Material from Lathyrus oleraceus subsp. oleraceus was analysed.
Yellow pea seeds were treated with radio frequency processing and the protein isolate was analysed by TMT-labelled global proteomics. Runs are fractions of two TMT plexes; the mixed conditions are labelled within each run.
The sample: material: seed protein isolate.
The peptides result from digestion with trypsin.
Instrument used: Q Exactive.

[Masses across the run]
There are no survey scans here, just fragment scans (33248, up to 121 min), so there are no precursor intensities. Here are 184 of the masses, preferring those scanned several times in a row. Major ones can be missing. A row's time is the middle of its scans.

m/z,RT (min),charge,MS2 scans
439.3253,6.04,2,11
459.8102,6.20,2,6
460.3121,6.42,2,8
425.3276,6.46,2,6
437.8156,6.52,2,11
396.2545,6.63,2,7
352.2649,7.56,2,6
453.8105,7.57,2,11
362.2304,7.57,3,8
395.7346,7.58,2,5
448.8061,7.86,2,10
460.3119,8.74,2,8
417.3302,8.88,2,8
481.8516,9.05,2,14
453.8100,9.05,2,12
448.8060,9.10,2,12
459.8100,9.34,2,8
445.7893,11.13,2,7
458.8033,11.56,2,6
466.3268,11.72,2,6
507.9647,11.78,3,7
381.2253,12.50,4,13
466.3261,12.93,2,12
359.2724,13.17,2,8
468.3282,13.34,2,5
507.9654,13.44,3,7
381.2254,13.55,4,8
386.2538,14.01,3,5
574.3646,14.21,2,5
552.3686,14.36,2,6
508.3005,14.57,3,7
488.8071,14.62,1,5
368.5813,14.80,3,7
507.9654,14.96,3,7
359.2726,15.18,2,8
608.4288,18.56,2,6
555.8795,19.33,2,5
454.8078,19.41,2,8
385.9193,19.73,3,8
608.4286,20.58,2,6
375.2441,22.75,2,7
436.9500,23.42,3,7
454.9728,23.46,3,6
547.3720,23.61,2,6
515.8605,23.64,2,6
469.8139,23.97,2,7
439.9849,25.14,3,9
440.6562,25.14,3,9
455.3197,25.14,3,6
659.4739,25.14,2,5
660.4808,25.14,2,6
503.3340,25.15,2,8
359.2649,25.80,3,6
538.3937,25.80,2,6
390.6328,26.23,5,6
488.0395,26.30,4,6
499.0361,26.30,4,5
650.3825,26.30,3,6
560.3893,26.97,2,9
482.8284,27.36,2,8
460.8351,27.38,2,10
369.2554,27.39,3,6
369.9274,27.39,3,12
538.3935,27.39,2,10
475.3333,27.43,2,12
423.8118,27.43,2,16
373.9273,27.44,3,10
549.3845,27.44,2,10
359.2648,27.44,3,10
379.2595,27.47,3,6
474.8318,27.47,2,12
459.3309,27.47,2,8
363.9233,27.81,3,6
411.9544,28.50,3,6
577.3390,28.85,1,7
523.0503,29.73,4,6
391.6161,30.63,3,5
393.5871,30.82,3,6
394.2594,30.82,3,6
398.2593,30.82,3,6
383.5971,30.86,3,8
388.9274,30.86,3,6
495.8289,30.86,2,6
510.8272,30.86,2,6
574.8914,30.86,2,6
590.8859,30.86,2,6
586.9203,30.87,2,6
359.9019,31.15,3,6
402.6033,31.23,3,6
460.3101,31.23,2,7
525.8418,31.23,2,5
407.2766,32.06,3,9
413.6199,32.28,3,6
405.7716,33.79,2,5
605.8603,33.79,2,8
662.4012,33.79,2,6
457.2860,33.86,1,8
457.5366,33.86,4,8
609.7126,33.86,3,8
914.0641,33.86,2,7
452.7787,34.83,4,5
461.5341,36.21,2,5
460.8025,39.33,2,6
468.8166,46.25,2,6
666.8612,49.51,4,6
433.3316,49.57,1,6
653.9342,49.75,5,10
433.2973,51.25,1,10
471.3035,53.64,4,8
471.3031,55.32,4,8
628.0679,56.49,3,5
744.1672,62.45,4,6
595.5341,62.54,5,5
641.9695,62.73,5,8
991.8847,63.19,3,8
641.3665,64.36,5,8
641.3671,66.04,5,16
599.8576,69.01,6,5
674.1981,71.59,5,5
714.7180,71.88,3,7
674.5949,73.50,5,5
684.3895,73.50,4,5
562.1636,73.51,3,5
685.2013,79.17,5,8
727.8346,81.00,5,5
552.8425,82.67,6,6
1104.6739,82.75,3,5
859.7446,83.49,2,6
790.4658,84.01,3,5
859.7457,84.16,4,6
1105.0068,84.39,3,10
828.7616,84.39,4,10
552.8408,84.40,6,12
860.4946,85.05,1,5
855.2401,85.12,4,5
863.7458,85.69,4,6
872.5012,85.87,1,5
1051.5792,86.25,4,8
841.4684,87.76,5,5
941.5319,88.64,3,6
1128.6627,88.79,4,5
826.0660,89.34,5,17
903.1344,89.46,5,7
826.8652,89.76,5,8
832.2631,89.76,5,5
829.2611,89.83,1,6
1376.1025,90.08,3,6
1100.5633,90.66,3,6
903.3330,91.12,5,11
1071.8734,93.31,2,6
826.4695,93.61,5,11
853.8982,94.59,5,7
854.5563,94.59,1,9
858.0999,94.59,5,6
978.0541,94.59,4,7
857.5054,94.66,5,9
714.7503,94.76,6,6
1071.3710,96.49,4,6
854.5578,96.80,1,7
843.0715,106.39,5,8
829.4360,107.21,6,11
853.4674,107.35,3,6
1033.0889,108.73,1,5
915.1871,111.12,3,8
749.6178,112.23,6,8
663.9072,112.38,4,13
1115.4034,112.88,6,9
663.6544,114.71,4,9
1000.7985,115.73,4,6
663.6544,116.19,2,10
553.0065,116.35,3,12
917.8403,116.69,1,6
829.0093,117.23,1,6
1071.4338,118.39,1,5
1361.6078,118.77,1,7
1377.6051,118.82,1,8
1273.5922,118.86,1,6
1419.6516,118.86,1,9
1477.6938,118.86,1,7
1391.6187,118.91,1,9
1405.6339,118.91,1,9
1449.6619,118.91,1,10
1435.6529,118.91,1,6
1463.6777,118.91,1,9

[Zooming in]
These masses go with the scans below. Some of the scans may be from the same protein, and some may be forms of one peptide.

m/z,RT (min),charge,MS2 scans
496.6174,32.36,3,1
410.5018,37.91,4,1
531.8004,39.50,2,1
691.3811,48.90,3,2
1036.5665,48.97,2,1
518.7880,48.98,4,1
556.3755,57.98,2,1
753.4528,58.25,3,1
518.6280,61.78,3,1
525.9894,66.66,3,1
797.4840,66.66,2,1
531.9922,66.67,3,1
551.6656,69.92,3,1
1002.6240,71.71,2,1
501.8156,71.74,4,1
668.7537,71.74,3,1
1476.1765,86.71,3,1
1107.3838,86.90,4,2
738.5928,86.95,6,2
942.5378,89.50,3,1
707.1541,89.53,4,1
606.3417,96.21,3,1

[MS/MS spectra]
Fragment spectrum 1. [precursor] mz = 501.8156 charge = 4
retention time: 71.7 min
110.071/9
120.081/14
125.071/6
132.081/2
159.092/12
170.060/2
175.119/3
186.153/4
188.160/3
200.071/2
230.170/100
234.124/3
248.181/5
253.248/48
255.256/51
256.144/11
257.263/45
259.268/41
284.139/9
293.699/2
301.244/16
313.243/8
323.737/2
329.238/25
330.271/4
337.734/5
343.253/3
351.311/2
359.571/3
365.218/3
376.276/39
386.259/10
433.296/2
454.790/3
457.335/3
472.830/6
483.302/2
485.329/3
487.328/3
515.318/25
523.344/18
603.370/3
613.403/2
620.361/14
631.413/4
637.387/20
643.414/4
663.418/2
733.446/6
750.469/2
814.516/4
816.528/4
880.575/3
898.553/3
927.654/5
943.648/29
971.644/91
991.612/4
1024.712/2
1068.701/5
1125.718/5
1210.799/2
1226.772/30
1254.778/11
Proposed peptide: [TMT6plex]-VWVK[TMT6plex]PWLNFK[TMT6plex]
Chance of being right: 99%
Source protein: Cysteine proteinase inhibitor (KIW84_044763, A0A9D4XGY3)
Peak labels:
y(1)	376.276
y(2)	523.344
y(3)	637.387
y(4)	750.469
b(1)	329.238
b(2)	515.318
b(4)	971.644
b(5)	1068.701
b(6)	1254.778
y(3)-NH3	620.361
y(4)-NH3	733.446
a(1)	301.244
a(2)	487.328
a(4)	943.648
WVK[TMT6plex] internal	643.414
imm F	120.081
imm W	159.092
tag ion	230.170

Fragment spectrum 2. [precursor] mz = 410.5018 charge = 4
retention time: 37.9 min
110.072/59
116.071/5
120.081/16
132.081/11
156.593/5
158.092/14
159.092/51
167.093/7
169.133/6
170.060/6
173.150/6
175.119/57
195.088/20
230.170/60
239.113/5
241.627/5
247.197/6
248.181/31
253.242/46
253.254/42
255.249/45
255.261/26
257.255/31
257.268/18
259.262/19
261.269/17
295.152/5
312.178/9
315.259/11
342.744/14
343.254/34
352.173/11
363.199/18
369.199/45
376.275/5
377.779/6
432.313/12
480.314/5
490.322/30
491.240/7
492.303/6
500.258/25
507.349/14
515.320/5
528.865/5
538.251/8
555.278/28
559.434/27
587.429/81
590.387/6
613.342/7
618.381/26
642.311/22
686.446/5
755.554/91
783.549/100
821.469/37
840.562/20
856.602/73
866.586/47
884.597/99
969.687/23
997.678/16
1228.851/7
Proposed peptide: [TMT6plex]-K[TMT6plex]PVTLSWGHR
Chance of being right: 99%
Source protein: Dual specificity protein phosphatase 4 (KIW84_064721, A0A9D5ABG6)
Peak labels:
y(1)	175.119
y(2)	312.178
y(2)^2+	156.593
y(3)	369.199
y(4)	555.278
y(5)	642.311
b(1)	587.429
b(2)^2+	342.744
b(3)	783.549
b(4)	884.597
b(5)	997.678
y(1)-NH3	158.092
y(2)-NH3	295.152
y(3)-NH3	352.173
y(4)-NH3	538.251
b(4)-H2O	866.586
a(1)	559.434
a(3)	755.554
a(4)	856.602
a(5)	969.687
GH-CO internal	167.093
GH internal	195.088
imm H	110.072
imm W	159.092
tag ion	230.170
Probably mixed in: [TMT6plex]-IFQIHTSR [z=3] - y(3) 363.199, b(2) 490.322, y(4) 500.258, y(5) 613.342, b(3) 618.381

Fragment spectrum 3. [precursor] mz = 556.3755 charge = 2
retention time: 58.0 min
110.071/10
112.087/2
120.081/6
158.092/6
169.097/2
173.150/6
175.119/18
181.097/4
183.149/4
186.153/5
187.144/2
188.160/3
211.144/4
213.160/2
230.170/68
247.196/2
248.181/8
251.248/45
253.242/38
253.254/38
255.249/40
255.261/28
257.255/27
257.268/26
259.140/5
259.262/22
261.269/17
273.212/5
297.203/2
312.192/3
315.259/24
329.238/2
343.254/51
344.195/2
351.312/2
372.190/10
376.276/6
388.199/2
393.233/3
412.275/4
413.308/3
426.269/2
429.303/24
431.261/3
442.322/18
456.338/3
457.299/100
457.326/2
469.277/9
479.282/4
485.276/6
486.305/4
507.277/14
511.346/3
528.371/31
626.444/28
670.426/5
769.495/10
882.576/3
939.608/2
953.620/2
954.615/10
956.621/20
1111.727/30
Proposed peptide: [TMT6plex]-IVLAPLTR
Chance of being right: 95%
Source protein: 12-oxophytodienoate reductase 1 (KIW84_060012, A0A9D4VYV4)
Peak labels:
y(1)	175.119
y(4)	486.305
y(6)	670.426
y(7)	769.495
b(1)	343.254
b(2)	442.322
b(4)	626.444
y(1)-NH3	158.092
y(2)-NH3	259.140
y(4)-NH3	469.277
a(1)	315.259
PLT internal	312.192
imm R-NH3	112.087
tag ion	230.170

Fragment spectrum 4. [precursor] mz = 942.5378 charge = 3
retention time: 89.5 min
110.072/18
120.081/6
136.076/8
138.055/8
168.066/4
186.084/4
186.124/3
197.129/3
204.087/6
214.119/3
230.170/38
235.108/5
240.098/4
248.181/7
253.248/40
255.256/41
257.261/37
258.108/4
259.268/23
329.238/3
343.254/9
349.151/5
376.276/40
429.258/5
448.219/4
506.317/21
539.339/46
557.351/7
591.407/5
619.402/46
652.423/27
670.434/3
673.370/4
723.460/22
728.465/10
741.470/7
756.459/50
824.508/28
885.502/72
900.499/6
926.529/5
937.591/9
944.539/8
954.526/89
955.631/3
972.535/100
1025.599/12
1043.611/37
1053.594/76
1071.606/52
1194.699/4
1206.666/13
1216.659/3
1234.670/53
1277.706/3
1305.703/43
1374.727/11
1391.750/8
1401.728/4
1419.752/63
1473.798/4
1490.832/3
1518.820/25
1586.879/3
Proposed peptide: [TMT6plex]-LYLHESVYANVLEQLTALYK[TMT6plex]
Chance of being right: 99%
Source protein: Aldehyde dehydrogenase family 7 member A1 (P25795)
Peak labels:
y(1)	376.276
y(2)	539.339
y(3)	652.423
y(4)	723.460
y(5)	824.508
y(6)	937.591
y(8)	1194.699
b(1)	343.254
b(2)	506.317
b(3)	619.402
b(4)	756.459
b(5)	885.502
b(6)	972.535
b(7)	1071.606
b(8)	1234.670
b(9)	1305.703
b(10)	1419.752
b(11)	1518.820
b(6)-H2O	954.526
b(7)-H2O	1053.594
b(8)-H2O	1216.659
b(10)-H2O	1401.728
a(3)	591.407
a(4)	728.465
a(6)	944.539
a(7)	1043.611
a(8)	1206.666
a(9)	1277.706
a(10)	1391.750
NV-CO internal	186.124
NV internal	214.119
YA internal	235.108
EQ-H2O internal	240.098
EQ internal	258.108
YAN internal	349.151
VYAN internal	448.219
imm H	110.072
imm Y	136.076
tag ion	230.170

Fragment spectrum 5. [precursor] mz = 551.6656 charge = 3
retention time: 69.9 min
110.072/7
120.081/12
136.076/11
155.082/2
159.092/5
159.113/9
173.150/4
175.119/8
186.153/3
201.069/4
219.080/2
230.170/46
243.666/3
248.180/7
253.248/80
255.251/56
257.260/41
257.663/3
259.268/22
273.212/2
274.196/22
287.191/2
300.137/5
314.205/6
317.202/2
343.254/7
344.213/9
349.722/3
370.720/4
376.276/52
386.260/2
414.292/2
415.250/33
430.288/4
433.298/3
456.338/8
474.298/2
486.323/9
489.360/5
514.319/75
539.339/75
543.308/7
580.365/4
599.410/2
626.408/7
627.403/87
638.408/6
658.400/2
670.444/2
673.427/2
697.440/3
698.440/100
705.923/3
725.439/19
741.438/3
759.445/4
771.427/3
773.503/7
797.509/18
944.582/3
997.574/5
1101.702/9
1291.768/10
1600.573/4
Proposed peptide: [TMT6plex]-NAVLAVMSVYK[TMT6plex]
Chance of being right: 99%
Source protein: Coatomer subunit beta (KIW84_076892, A0A9D4VXQ5)
Peak labels:
y(1)	376.276
y(2)	539.339
y(3)	638.408
y(4)	725.439
b(1)	344.213
b(2)	415.250
b(3)	514.319
b(4)	627.403
b(5)	698.440
b(6)	797.509
y(10)-H2O	1291.768
b(8)-H2O	997.574
a(3)	486.323
a(4)	599.410
a(5)	670.444
MS-H2O internal	201.069
MS internal	219.080
imm Y	136.076
tag ion	230.170

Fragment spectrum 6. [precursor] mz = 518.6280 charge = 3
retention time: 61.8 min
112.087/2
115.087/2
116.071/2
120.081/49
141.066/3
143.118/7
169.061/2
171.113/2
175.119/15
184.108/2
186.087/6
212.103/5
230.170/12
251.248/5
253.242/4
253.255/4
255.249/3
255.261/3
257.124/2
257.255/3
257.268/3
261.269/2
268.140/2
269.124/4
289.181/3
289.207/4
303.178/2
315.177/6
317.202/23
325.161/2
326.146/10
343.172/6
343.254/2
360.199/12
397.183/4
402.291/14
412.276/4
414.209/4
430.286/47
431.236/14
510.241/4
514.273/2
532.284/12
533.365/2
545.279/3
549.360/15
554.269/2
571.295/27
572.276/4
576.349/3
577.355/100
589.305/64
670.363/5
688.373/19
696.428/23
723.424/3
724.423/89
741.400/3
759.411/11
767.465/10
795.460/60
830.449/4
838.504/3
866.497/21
Proposed peptide: [TMT6plex]-SIFFAAVGTAGQR
Chance of being right: 99%
Source protein: Aldehyde dehydrogenase family 7 member A1 (P25795)
Peak labels:
y(1)	175.119
y(2)	303.178
y(3)	360.199
y(4)	431.236
y(5)	532.284
y(6)	589.305
y(7)	688.373
y(8)	759.411
y(9)	830.449
b(1)	317.202
b(2)	430.286
b(3)	577.355
b(4)	724.423
b(5)	795.460
b(6)	866.497
y(3)-NH3	343.172
y(4)-NH3	414.209
y(5)-H2O	514.273
y(6)-H2O	571.295
y(6)-NH3	572.276
y(7)-H2O	670.363
y(8)-H2O	741.400
b(2)-H2O	412.276
a(1)	289.207
a(2)	402.291
a(3)	549.360
a(4)	696.428
a(5)	767.465
a(6)	838.504
AV-CO internal	143.118
AV internal	171.113
GQ internal	186.087
AGQ internal	257.124
imm R-NH3	112.087
imm F	120.081
tag ion	230.170

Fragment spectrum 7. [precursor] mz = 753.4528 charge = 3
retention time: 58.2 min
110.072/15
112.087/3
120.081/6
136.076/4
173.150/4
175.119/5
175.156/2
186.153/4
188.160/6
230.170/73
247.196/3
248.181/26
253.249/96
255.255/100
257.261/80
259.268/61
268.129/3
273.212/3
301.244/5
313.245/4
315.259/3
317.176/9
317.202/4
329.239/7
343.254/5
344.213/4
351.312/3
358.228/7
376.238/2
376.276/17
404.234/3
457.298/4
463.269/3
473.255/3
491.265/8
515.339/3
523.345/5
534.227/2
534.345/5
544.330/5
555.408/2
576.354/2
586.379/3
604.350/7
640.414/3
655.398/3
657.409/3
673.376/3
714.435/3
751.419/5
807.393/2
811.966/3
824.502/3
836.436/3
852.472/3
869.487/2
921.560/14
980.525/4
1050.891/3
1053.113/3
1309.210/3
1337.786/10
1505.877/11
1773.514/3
Proposed peptide: [TMT6plex]-SSSIFTQK[TMT6plex]PSTIFK[TMT6plex]
Chance of being right: 90%
Source protein: Aldehyde dehydrogenase family 7 member A1 (P25795)
Peak labels:
y(1)	376.276
y(2)	523.345
y(5)	824.502
y(6)	921.560
b(1)	317.202
b(2)	404.234
b(3)	491.265
b(4)	604.350
b(5)	751.419
b(6)	852.472
b(7)	980.525
b(8)	1337.786
b(11)^2+	811.966
b(3)-H2O	473.255
a(2)	376.238
a(3)	463.269
a(4)	576.354
imm F	120.081
tag ion	230.170

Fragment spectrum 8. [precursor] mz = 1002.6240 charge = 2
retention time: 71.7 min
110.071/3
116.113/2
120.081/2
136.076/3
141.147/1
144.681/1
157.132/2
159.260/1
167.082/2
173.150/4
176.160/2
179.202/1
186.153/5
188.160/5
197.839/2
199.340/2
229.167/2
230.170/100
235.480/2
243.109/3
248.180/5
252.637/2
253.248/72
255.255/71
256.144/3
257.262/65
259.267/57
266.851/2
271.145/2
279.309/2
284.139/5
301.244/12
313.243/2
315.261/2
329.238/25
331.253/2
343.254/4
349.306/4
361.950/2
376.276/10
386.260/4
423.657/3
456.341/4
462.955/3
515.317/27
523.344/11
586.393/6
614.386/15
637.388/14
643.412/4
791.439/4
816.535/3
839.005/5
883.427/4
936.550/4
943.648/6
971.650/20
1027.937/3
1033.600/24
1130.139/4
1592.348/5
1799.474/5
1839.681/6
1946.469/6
Same neutral mass as scan 1, at another charge and at about the same time. Shared peaks include scan 1's b(1), b(2), b(4), y(1), y(2) and y(3).
Proposed peptide: [TMT6plex]-VWVK[TMT6plex]PWLNFK[TMT6plex]
Chance of being right: 99%
Source protein: Cysteine proteinase inhibitor (KIW84_044763, A0A9D4XGY3)
Peak labels:
y(1)	376.276
y(2)	523.344
y(3)	637.388
y(5)	936.550
y(6)	1033.600
b(1)	329.238
b(2)	515.317
b(3)	614.386
b(4)	971.650
a(1)	301.244
a(3)	586.393
a(4)	943.648
WVK[TMT6plex] internal	643.412
imm F	120.081
tag ion	230.170

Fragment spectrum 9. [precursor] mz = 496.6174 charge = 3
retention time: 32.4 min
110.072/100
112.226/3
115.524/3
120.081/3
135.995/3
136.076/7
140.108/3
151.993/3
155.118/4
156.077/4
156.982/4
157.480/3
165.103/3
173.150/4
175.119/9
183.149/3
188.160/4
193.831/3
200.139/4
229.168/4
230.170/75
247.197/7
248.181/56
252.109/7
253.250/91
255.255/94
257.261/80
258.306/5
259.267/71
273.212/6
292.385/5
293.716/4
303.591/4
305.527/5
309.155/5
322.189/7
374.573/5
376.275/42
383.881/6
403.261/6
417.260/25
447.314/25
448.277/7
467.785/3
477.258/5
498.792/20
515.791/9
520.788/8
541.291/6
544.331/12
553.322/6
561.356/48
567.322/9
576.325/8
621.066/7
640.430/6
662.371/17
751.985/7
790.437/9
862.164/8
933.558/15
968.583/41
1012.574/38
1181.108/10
Proposed peptide: [TMT6plex]-FAVDQHNAK[TMT6plex]
Chance of being right: 99%
Source protein: Cysteine proteinase inhibitor (KIW84_044763, A0A9D4XGY3)
Peak labels:
y(1)	376.275
y(2)	447.314
y(3)	561.356
y(7)^2+	520.788
b(2)	448.277
b(4)	662.371
b(5)	790.437
y(3)-NH3	544.331
imm H	110.072
imm F	120.081
tag ion	230.170

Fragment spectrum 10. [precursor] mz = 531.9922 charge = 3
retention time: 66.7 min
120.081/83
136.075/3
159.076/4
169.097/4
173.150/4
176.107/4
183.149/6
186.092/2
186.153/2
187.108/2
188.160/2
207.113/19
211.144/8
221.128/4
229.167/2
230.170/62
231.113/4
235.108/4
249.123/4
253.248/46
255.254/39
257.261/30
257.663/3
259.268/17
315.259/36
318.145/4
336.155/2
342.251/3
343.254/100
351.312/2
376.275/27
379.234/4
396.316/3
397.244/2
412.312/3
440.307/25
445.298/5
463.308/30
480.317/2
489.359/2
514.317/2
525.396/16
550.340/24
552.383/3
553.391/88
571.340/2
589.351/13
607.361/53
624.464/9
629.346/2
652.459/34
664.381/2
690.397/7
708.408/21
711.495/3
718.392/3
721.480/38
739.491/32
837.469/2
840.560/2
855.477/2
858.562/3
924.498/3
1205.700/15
Proposed peptide: [TMT6plex]-IPLVSFTGSSK[TMT6plex]
Chance of being right: 99%
Source protein: Aldehyde dehydrogenase family 7 member A1 (P25795)
Peak labels:
y(1)	376.275
y(2)	463.308
y(3)	550.340
y(4)	607.361
y(5)	708.408
y(6)	855.477
b(1)	343.254
b(2)	440.307
b(3)	553.391
b(4)	652.459
b(5)	739.491
y(2)-H2O	445.298
y(4)-H2O	589.351
y(5)-H2O	690.397
y(6)-H2O	837.469
y(7)-H2O	924.498
b(5)-H2O	721.480
a(1)	315.259
a(2)	412.312
a(3)	525.396
a(4)	624.464
a(5)	711.495
TG internal	159.076
VS-H2O internal	169.097
PL-CO internal	183.149
VS internal	187.108
SF-CO internal	207.113
PL internal	211.144
FT-CO internal	221.128
FT-H2O internal	231.113
SF internal	235.108
FT internal	249.123
SFT-H2O internal	318.145
SFT internal	336.155
PLVS internal	397.244
imm F	120.081
tag ion	230.170

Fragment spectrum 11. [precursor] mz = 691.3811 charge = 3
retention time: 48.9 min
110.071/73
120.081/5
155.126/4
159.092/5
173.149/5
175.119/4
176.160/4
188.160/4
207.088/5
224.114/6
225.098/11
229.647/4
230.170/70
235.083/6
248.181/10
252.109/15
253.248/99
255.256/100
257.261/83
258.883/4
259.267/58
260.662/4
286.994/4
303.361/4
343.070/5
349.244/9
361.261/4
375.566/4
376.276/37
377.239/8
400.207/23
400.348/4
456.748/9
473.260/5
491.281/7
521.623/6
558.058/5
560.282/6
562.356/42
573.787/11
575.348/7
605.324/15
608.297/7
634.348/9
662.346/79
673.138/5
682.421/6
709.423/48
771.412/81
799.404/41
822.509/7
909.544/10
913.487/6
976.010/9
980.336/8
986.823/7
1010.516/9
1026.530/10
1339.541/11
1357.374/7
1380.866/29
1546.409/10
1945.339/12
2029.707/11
Proposed peptide: [TMT6plex]-FNGGGHINHSIFWK[TMT6plex]
Chance of being right: 99%
Source protein: Superoxide dismutase [Mn], mitochondrial (SODA, P27084)
Peak labels:
y(1)	376.276
y(2)	562.356
y(3)	709.423
y(4)	822.509
y(5)	909.544
b(1)	377.239
b(2)	491.281
b(4)	605.324
b(5)	662.346
b(6)	799.404
b(6)^2+	400.207
b(7)^2+	456.748
b(8)	1026.530
b(9)-NH3^2+	573.787
a(1)	349.244
a(5)	634.348
a(6)	771.412
GGH internal	252.109
imm H	110.071
imm F	120.081
imm W	159.092
tag ion	230.170

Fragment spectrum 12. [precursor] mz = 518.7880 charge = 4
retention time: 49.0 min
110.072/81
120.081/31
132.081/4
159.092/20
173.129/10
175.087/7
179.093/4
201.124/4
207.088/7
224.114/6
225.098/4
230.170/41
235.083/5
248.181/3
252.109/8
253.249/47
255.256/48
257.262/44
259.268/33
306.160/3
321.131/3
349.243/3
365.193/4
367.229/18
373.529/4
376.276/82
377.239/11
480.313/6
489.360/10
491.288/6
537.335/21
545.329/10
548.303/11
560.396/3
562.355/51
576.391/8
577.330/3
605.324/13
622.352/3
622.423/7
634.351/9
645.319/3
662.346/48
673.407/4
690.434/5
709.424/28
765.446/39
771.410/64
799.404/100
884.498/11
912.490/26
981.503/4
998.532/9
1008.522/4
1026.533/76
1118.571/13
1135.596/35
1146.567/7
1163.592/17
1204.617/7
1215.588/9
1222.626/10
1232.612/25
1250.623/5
The same neutral mass as scan 11, at another charge and at about the same time. The peaks in common include scan 11's b(1), b(4), b(5), b(6), b(8), y(1), y(2) and y(3).
Proposed peptide: [TMT6plex]-FNGGGHINHSIFWK[TMT6plex]
Chance of being right: 99%
Source protein: Superoxide dismutase [Mn], mitochondrial (SODA, P27084)
Peak labels:
y(1)	376.276
y(2)	562.355
y(3)	709.424
b(1)	377.239
b(3)	548.303
b(4)	605.324
b(5)	662.346
b(6)	799.404
b(7)	912.490
b(8)	1026.533
b(9)	1163.592
b(10)	1250.623
y(2)-NH3	545.329
b(5)-NH3	645.319
b(8)-H2O	1008.522
b(9)-NH3	1146.567
b(10)-H2O	1232.612
a(1)	349.243
a(4)	577.330
a(5)	634.351
a(6)	771.410
a(7)	884.498
a(8)	998.532
a(9)	1135.596
a(10)	1222.626
SI-CO internal	173.129
SI internal	201.124
HS-H2O internal	207.088
NH-CO internal	224.114
HS internal	225.098
NH internal	252.109
HIN internal	365.193
imm H	110.072
imm F	120.081
imm W	159.092
tag ion	230.170

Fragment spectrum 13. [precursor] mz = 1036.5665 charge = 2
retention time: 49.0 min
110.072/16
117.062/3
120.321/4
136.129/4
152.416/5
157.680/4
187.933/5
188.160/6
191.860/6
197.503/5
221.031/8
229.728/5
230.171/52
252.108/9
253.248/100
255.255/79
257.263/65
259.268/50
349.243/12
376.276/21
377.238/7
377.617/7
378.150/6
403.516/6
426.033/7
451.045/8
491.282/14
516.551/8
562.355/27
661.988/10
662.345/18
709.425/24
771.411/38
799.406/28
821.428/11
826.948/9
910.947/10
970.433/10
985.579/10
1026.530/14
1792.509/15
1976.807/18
The same neutral mass as scan 11, in a different charge state and at about the same time. Recurring here: that scan's b(1), b(2), b(5), b(6), b(8), y(1), y(2) and y(3).
Proposed peptide: [TMT6plex]-FNGGGHINHSIFWK[TMT6plex]
Chance of being right: 99%
Source protein: Superoxide dismutase [Mn], mitochondrial (SODA, P27084)
Peak labels:
y(1)	376.276
y(2)	562.355
y(3)	709.425
b(1)	377.238
b(2)	491.282
b(5)	662.345
b(6)	799.406
b(8)	1026.530
a(1)	349.243
a(6)	771.411
GGH internal	252.108
imm H	110.072
tag ion	230.171

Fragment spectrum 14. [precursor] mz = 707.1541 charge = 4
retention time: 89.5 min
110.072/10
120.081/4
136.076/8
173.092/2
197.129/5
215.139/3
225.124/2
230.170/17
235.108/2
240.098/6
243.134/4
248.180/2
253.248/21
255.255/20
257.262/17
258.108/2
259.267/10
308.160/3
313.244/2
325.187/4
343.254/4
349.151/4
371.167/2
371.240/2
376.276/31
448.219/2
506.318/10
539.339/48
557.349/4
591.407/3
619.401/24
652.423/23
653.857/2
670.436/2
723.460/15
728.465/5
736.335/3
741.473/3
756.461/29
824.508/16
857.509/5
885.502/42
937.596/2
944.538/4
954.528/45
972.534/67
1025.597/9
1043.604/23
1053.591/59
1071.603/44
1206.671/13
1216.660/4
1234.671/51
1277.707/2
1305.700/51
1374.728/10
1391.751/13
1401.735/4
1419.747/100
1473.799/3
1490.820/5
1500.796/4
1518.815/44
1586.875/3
The same neutral mass as scan 4, in a different charge state and at about the same time. The peaks in common include that scan's b(10), b(11), y(1), y(2), y(3), y(4), y(5) and y(6).
Proposed peptide: [TMT6plex]-LYLHESVYANVLEQLTALYK[TMT6plex]
Chance of being right: 99%
Source protein: Aldehyde dehydrogenase family 7 member A1 (P25795)
Peak labels:
y(1)	376.276
y(2)	539.339
y(3)	652.423
y(4)	723.460
y(5)	824.508
y(6)	937.596
b(1)	343.254
b(2)	506.318
b(3)	619.401
b(4)	756.461
b(5)	885.502
b(6)	972.534
b(7)	1071.603
b(8)	1234.671
b(9)	1305.700
b(10)	1419.747
b(11)	1518.815
b(6)-H2O	954.528
b(7)-H2O	1053.591
b(8)-H2O	1216.660
b(10)-H2O	1401.735
b(11)-H2O	1500.796
a(3)	591.407
a(4)	728.465
a(5)	857.509
a(6)	944.538
a(7)	1043.604
a(8)	1206.671
a(9)	1277.707
a(10)	1391.751
a(11)	1490.820
TA internal	173.092
LT-H2O internal	197.129
LT internal	215.139
LE-H2O internal	225.124
YA internal	235.108
EQ-H2O internal	240.098
LE internal	243.134
EQ internal	258.108
YAN internal	349.151
VYAN internal	448.219
imm H	110.072
imm Y	136.076
tag ion	230.170

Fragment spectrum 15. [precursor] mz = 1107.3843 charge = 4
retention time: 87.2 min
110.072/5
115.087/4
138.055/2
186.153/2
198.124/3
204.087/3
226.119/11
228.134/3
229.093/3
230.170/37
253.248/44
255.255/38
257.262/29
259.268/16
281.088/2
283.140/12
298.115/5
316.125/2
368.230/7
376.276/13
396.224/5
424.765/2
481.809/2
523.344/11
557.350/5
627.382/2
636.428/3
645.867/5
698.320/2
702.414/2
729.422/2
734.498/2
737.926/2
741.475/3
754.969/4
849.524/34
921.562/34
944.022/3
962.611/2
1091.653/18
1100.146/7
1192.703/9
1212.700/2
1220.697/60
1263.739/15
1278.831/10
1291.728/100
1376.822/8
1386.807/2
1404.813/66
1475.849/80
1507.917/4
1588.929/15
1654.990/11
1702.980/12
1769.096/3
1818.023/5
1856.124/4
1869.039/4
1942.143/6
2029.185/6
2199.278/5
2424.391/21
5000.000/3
Relative to scan 7, the neutral mass is about 2168.17 Da heavier. Recurring here: scan 7's y(1), y(2) and y(6).
Proposed peptide: [TMT6plex]-FK[TMT6plex]DLEEAIALNNSVPQGLSSSIFTQK[TMT6plex]PSTIFK[TMT6plex]
Chance of being right: 99%
Source protein: Aldehyde dehydrogenase family 7 member A1 (P25795)
Peak labels:
y(1)	376.276
y(2)	523.344
y(3)	636.428
y(6)	921.562
y(7)	1278.831
y(9)	1507.917
y(10)	1654.990
y(13)	1942.143
y(14)	2029.185
y(16)	2199.278
y(16)^2+	1100.146
y(18)	2424.391
y(18)^2+	1212.700
b(2)	734.498
b(3)	849.524
b(4)	962.611
b(4)^2+	481.809
b(5)	1091.653
b(6)	1220.697
b(7)	1291.728
b(8)	1404.813
b(9)	1475.849
b(10)	1588.929
b(11)	1702.980
b(8)-H2O	1386.807
b(9)-H2O^2+	729.422
b(13)-NH3^2+	944.022
a(6)	1192.703
a(7)	1263.739
a(8)	1376.822
PQ-CO internal	198.124
PQ internal	226.119
LN internal	228.134
NN internal	229.093
PQG internal	283.140
NNS-H2O internal	298.115
NNS internal	316.125
PQGL internal	396.224
tag ion	230.170

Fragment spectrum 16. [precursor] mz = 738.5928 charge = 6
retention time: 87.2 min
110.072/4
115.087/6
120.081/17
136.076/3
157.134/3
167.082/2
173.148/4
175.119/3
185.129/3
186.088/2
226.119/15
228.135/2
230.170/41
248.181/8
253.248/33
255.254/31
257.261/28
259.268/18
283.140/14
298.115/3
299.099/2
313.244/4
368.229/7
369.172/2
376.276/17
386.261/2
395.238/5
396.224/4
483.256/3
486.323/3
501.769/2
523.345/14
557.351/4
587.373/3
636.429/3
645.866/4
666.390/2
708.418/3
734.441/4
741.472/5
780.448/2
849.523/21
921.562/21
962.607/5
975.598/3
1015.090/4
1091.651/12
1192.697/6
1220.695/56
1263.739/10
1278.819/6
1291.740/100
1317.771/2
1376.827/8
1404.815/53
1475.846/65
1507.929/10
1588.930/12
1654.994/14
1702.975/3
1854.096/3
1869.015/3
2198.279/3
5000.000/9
Same neutral mass as scan 15, in a different charge state and at about the same time. Recurring here: that scan's b(11), y(1), y(2), y(3), y(6), y(7), y(9) and y(10).
Proposed peptide: [TMT6plex]-FK[TMT6plex]DLEEAIALNNSVPQGLSSSIFTQK[TMT6plex]PSTIFK[TMT6plex]
Chance of being right: 99%
Source protein: Aldehyde dehydrogenase family 7 member A1 (P25795)
Peak labels:
y(1)	376.276
y(2)	523.345
y(3)	636.429
y(6)	921.562
y(7)	1278.819
y(9)	1507.929
y(10)	1654.994
y(14)^2+	1015.090
b(3)	849.523
b(4)	962.607
b(5)	1091.651
b(6)	1220.695
b(7)	1291.740
b(8)	1404.815
b(9)	1475.846
b(10)	1588.930
b(11)	1702.975
a(6)	1192.697
a(7)	1263.739
a(8)	1376.827
AI-CO internal	157.134
AI internal	185.129
QG internal	186.088
PQ internal	226.119
LN internal	228.135
PQG internal	283.140
PQGL internal	396.224
PQGLS internal	483.256
QK[TMT6plex] internal	486.323
TQK[TMT6plex] internal	587.373
FTQK[TMT6plex] internal	734.441
imm F	120.081
tag ion	230.170

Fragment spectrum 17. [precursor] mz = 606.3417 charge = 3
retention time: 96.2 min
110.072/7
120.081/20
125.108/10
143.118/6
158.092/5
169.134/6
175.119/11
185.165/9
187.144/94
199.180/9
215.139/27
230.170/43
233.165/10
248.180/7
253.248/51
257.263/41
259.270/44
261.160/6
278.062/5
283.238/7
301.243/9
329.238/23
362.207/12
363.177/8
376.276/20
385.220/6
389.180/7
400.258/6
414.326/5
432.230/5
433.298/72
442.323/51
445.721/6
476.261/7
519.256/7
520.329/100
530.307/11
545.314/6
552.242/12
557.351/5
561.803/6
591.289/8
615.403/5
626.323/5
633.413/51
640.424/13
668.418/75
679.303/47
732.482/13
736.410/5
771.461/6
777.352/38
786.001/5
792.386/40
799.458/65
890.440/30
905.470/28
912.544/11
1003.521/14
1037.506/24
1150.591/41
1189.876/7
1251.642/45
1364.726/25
Proposed peptide: [+229.1629]-VLPEMILIC[+45.9877]QNLR
Chance of being right: 90%
Source protein: Coatomer subunit beta (KIW84_076892, A0A9D4VXQ5)
Peak labels:
y(1)	175.119
y(4)	530.307
y(5)	679.303
y(6)	792.386
y(7)	905.470
b(1)	329.238
b(2)	442.323
b(4)	668.418
b(5)	799.458
b(6)	912.544
y(1)-NH3	158.092
y(3)-NH3	385.220
a(1)	301.243
a(2)	414.326
a(4)	640.424
a(5)	771.461
tag ion	230.170

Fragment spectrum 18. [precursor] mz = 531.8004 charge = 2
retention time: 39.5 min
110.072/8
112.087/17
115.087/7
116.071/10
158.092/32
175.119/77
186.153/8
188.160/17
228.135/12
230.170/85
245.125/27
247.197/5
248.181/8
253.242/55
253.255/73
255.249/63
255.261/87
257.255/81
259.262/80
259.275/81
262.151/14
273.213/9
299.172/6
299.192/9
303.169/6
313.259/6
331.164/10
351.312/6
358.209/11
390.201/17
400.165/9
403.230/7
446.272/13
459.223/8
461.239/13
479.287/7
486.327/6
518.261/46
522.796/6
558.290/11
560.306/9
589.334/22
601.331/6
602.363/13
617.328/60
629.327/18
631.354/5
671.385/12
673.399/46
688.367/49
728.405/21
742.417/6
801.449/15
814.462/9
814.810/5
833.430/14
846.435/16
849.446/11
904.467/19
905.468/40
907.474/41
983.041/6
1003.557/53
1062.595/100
Proposed peptide: [TMT6plex]-AMQQISR
Chance of being right: 75%
Also possible: other (25%)
Source protein: Uncharacterized protein (KIW84_044147, A0A9D4XJI4), if the peptide is right
Peak labels:
y(1)	175.119
y(2)	262.151
y(5)	631.354
b(3)	560.306
b(4)	688.367
b(5)	801.449
y(1)-NH3	158.092
y(2)-NH3	245.125
y(3)-NH3	358.209
a(1)	273.213
precursor-H2O^2+	522.796
precursor	1062.595
imm R-NH3	112.087
tag ion	230.170

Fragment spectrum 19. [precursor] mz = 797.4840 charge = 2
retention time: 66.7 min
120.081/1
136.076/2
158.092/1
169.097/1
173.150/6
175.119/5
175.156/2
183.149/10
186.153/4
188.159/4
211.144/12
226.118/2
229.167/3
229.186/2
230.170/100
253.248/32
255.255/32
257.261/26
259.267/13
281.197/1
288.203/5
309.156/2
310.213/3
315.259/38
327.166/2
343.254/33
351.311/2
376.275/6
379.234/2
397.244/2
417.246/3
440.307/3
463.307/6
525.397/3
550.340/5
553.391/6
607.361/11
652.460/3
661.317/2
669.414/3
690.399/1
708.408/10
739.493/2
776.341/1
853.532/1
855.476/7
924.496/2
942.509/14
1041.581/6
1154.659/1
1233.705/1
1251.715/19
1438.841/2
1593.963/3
Same neutral mass as scan 10, at another charge and at about the same time. Recurring here: scan 10's b(4), b(5), y(1), y(2), y(3), y(4), y(5) and y(6).
Proposed peptide: [TMT6plex]-IPLVSFTGSSK[TMT6plex]
Chance of being right: 99%
Source protein: Aldehyde dehydrogenase family 7 member A1 (P25795)
Peak labels:
y(1)	376.275
y(2)	463.307
y(3)	550.340
y(4)	607.361
y(5)	708.408
y(6)	855.476
y(7)	942.509
y(8)	1041.581
y(9)	1154.659
y(10)	1251.715
b(1)	343.254
b(2)	440.307
b(3)	553.391
b(4)	652.460
b(5)	739.493
y(5)-H2O	690.399
y(7)-H2O	924.496
y(10)-H2O	1233.705
a(1)	315.259
a(3)	525.397
precursor	1593.963
PLV internal	310.213
PLVS internal	397.244
imm F	120.081
tag ion	230.170
Probably mixed in: [TMT6plex]-LPAGTIAYLVNRDDEDELR [z=3] - y(1) 175.119, y(2) 288.203, y(3) 417.246, y(5) 661.317, b(5) 669.414, y(6) 776.341, b(7) 853.532

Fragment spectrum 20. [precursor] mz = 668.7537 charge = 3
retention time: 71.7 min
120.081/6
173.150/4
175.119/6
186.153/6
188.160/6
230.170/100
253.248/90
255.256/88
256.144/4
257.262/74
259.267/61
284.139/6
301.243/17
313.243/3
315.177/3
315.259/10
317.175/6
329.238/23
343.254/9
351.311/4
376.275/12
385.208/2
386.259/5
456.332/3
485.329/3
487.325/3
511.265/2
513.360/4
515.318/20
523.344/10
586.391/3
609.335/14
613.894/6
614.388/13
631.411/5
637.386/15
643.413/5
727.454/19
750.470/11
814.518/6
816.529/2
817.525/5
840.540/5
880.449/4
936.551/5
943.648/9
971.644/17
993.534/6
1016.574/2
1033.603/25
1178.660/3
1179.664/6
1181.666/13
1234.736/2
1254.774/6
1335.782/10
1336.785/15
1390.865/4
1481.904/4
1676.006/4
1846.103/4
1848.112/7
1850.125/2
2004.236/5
The same neutral mass as scan 8, at another charge and at about the same time. The peaks in common include that scan's b(2), b(3), b(4), y(1), y(2), y(3), y(5) and y(6).
Proposed peptide: [TMT6plex]-VWVK[TMT6plex]PWLNFK[TMT6plex]
Chance of being right: 99%
Source protein: Cysteine proteinase inhibitor (KIW84_044763, A0A9D4XGY3)
Peak labels:
y(1)	376.275
y(2)	523.344
y(3)	637.386
y(4)	750.470
y(5)	936.551
y(6)	1033.603
y(7)	1390.865
y(9)	1676.006
b(1)	329.238
b(2)	515.318
b(3)	614.388
b(4)	971.644
b(6)	1254.774
b(8)	1481.904
y(6)-NH3	1016.574
a(1)	301.243
a(2)	487.325
a(3)	586.391
a(4)	943.648
precursor	2004.236
PWLN internal	511.265
WVK[TMT6plex] internal	643.413
imm F	120.081
tag ion	230.170
Probably mixed in: [TMT6plex]-IIGVDLFSSR [z=2] - y(1) 175.119, b(3) 513.360, y(5) 609.335, b(5) 727.454, b(6) 840.540, y(8) 880.449, y(9) 993.534

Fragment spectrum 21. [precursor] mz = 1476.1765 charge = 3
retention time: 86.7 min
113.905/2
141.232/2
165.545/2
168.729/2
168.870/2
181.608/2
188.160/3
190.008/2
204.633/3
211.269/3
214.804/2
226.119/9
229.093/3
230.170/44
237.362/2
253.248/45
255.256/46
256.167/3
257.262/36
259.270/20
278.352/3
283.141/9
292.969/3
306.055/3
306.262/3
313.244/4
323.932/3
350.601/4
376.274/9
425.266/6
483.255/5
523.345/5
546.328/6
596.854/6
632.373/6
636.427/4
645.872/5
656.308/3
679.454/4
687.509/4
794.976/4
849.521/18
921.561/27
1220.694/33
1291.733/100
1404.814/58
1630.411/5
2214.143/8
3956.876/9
The same neutral mass as scan 15, at another charge and at about the same time. Shared peaks include scan 15's b(3), b(6), b(7), b(8), y(1), y(2), y(3) and y(6).
Proposed peptide: [TMT6plex]-FK[TMT6plex]DLEEAIALNNSVPQGLSSSIFTQK[TMT6plex]PSTIFK[TMT6plex]
Chance of being right: 90%
Source protein: Aldehyde dehydrogenase family 7 member A1 (P25795)
Peak labels:
y(1)	376.274
y(2)	523.345
y(3)	636.427
y(6)	921.561
b(3)	849.521
b(3)^2+	425.266
b(5)^2+	546.328
b(6)	1220.694
b(7)	1291.733
b(8)	1404.814
b(10)^2+	794.976
PQ internal	226.119
NN internal	229.093
AIA internal	256.167
PQG internal	283.141
PQGLS internal	483.255
tag ion	230.170

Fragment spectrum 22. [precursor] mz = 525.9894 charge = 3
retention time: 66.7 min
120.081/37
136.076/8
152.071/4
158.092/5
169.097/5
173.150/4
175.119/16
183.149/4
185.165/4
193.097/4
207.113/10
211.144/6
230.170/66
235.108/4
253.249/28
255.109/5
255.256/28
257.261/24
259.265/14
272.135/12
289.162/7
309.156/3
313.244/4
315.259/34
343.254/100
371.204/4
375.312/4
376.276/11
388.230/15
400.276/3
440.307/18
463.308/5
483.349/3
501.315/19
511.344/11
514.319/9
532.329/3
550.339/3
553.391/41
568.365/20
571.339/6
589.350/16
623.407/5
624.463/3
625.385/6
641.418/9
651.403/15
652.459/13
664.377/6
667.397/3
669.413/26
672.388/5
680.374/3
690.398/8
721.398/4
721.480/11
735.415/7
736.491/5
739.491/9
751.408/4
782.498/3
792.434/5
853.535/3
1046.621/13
Compared with scan 19, the neutral mass is about 18.01 Da lighter. Shared peaks include scan 19's b(1), b(2), b(3), b(4), b(5), y(1) and y(2). Shifted by that mass: scan 19's y(3) to 532.329, y(4) to 589.350, y(5) to 690.398.
Proposed peptide: [TMT6plex]-IPLVSFTGS[Dehydrated]SK[TMT6plex]
Chance of being right: 85%
Also possible: other (15%)
Source protein: Aldehyde dehydrogenase family 7 member A1 (P25795)
Peak labels:
y(1)	376.276
y(2)	463.308
y(3)	532.329
y(4)	589.350
y(5)	690.398
b(1)	343.254
b(2)	440.307
b(3)	553.391
b(4)	652.459
b(5)	739.491
y(3)-H2O	514.319
y(4)-H2O	571.339
y(5)-H2O	672.388
b(5)-H2O	721.480
a(1)	315.259
a(4)	624.463
PL-CO internal	183.149
SF-CO internal	207.113
PL internal	211.144
SF internal	235.108
imm F	120.081
tag ion	230.170

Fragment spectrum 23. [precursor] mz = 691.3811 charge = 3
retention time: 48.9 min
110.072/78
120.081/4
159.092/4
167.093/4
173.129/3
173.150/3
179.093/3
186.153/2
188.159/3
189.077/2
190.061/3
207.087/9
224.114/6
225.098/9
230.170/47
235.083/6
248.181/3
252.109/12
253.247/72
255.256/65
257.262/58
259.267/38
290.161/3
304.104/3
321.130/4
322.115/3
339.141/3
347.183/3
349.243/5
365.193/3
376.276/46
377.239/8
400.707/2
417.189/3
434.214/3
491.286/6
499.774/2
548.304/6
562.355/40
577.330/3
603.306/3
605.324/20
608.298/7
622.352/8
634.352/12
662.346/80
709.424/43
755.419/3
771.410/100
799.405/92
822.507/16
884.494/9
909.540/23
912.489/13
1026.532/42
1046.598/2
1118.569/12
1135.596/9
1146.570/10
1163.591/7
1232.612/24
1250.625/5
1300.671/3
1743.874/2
Same precursor as scan 11 and at about the same time. Recurring here: scan 11's b(5), b(6), b(8), y(1), y(2), y(3), y(4) and y(5).
Proposed peptide: [TMT6plex]-FNGGGHINHSIFWK[TMT6plex]
Chance of being right: 99%
Source protein: Superoxide dismutase [Mn], mitochondrial (SODA, P27084)
Peak labels:
y(1)	376.276
y(2)	562.355
y(3)	709.424
y(4)	822.507
y(5)	909.540
y(6)	1046.598
b(1)	377.239
b(2)	491.286
b(3)	548.304
b(4)	605.324
b(5)	662.346
b(6)	799.405
b(7)	912.489
b(8)	1026.532
b(9)	1163.591
b(10)	1250.625
b(9)-NH3	1146.570
b(10)-H2O	1232.612
a(1)	349.243
a(4)	577.330
a(5)	634.352
a(6)	771.410
a(7)	884.494
a(9)	1135.596
HS-H2O internal	207.087
NH-CO internal	224.114
HS internal	225.098
NH internal	252.109
NHS-H2O internal	321.130
NHS internal	339.141
HIN internal	365.193
imm H	110.072
imm F	120.081
imm W	159.092
tag ion	230.170

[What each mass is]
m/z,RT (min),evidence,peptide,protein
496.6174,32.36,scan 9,[TMT6plex]-FAVDQHNAK[TMT6plex],Cysteine proteinase inhibitor (A0A9D4XGY3)
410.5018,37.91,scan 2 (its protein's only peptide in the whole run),[TMT6plex]-K[TMT6plex]PVTLSWGHR,Dual specificity protein phosphatase 4 (A0A9D5ABG6) (rests on one peptide)
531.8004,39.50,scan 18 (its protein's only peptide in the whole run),[TMT6plex]-AMQQISR (uncertain),"Uncharacterized protein (A0A9D4XJI4), if the peptide is right (rests on one peptide)"
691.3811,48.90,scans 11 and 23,[TMT6plex]-FNGGGHINHSIFWK[TMT6plex],SODA
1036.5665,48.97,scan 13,[TMT6plex]-FNGGGHINHSIFWK[TMT6plex],SODA
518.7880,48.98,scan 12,[TMT6plex]-FNGGGHINHSIFWK[TMT6plex],SODA
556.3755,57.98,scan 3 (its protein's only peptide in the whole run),[TMT6plex]-IVLAPLTR,12-oxophytodienoate reductase 1 (A0A9D4VYV4) (rests on one peptide)
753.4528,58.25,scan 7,[TMT6plex]-SSSIFTQK[TMT6plex]PSTIFK[TMT6plex],Aldehyde dehydrogenase family 7 member A1 (P25795)
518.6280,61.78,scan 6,[TMT6plex]-SIFFAAVGTAGQR,Aldehyde dehydrogenase family 7 member A1 (P25795)
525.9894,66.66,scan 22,[TMT6plex]-IPLVSFTGS[Dehydrated]SK[TMT6plex],Aldehyde dehydrogenase family 7 member A1 (P25795)
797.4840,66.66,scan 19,[TMT6plex]-IPLVSFTGSSK[TMT6plex],Aldehyde dehydrogenase family 7 member A1 (P25795)
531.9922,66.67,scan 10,[TMT6plex]-IPLVSFTGSSK[TMT6plex],Aldehyde dehydrogenase family 7 member A1 (P25795)
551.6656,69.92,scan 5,[TMT6plex]-NAVLAVMSVYK[TMT6plex],Coatomer subunit beta (A0A9D4VXQ5)
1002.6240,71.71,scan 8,[TMT6plex]-VWVK[TMT6plex]PWLNFK[TMT6plex],Cysteine proteinase inhibitor (A0A9D4XGY3)
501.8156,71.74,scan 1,[TMT6plex]-VWVK[TMT6plex]PWLNFK[TMT6plex],Cysteine proteinase inhibitor (A0A9D4XGY3)
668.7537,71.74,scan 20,[TMT6plex]-VWVK[TMT6plex]PWLNFK[TMT6plex],Cysteine proteinase inhibitor (A0A9D4XGY3)
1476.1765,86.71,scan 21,[TMT6plex]-FK[TMT6plex]DLEEAIALNNSVPQGLSSSIFTQK[TMT6plex]PSTIFK[TMT6plex],Aldehyde dehydrogenase family 7 member A1 (P25795)
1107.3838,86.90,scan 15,[TMT6plex]-FK[TMT6plex]DLEEAIALNNSVPQGLSSSIFTQK[TMT6plex]PSTIFK[TMT6plex],Aldehyde dehydrogenase family 7 member A1 (P25795)
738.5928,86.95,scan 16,[TMT6plex]-FK[TMT6plex]DLEEAIALNNSVPQGLSSSIFTQK[TMT6plex]PSTIFK[TMT6plex],Aldehyde dehydrogenase family 7 member A1 (P25795)
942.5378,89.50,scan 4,[TMT6plex]-LYLHESVYANVLEQLTALYK[TMT6plex],Aldehyde dehydrogenase family 7 member A1 (P25795)
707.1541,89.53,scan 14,[TMT6plex]-LYLHESVYANVLEQLTALYK[TMT6plex],Aldehyde dehydrogenase family 7 member A1 (P25795)
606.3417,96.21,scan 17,[+229.1629]-VLPEMILIC[+45.9877]QNLR,Coatomer subunit beta (A0A9D4VXQ5)

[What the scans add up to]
- Scans 1, 8, 9 and 20: 2 peptides of Cysteine proteinase inhibitor (KIW84_044763, A0A9D4XGY3). These scans cover residues 67-75 and 117-126 of its 245 residues.
- Scans 4, 6, 7, 10, 14, 15, 16, 19, 21 and 22: 5 peptides of Aldehyde dehydrogenase family 7 member A1 (P25795). These scans cover residues 237-247, 287-299, 306-325 and 407-438 of its 508 residues.
- Scans 5 and 17: 2 peptides of Coatomer subunit beta (KIW84_076892, A0A9D4VXQ5). These scans cover residues 90-102 and 150-160 of its 950 residues.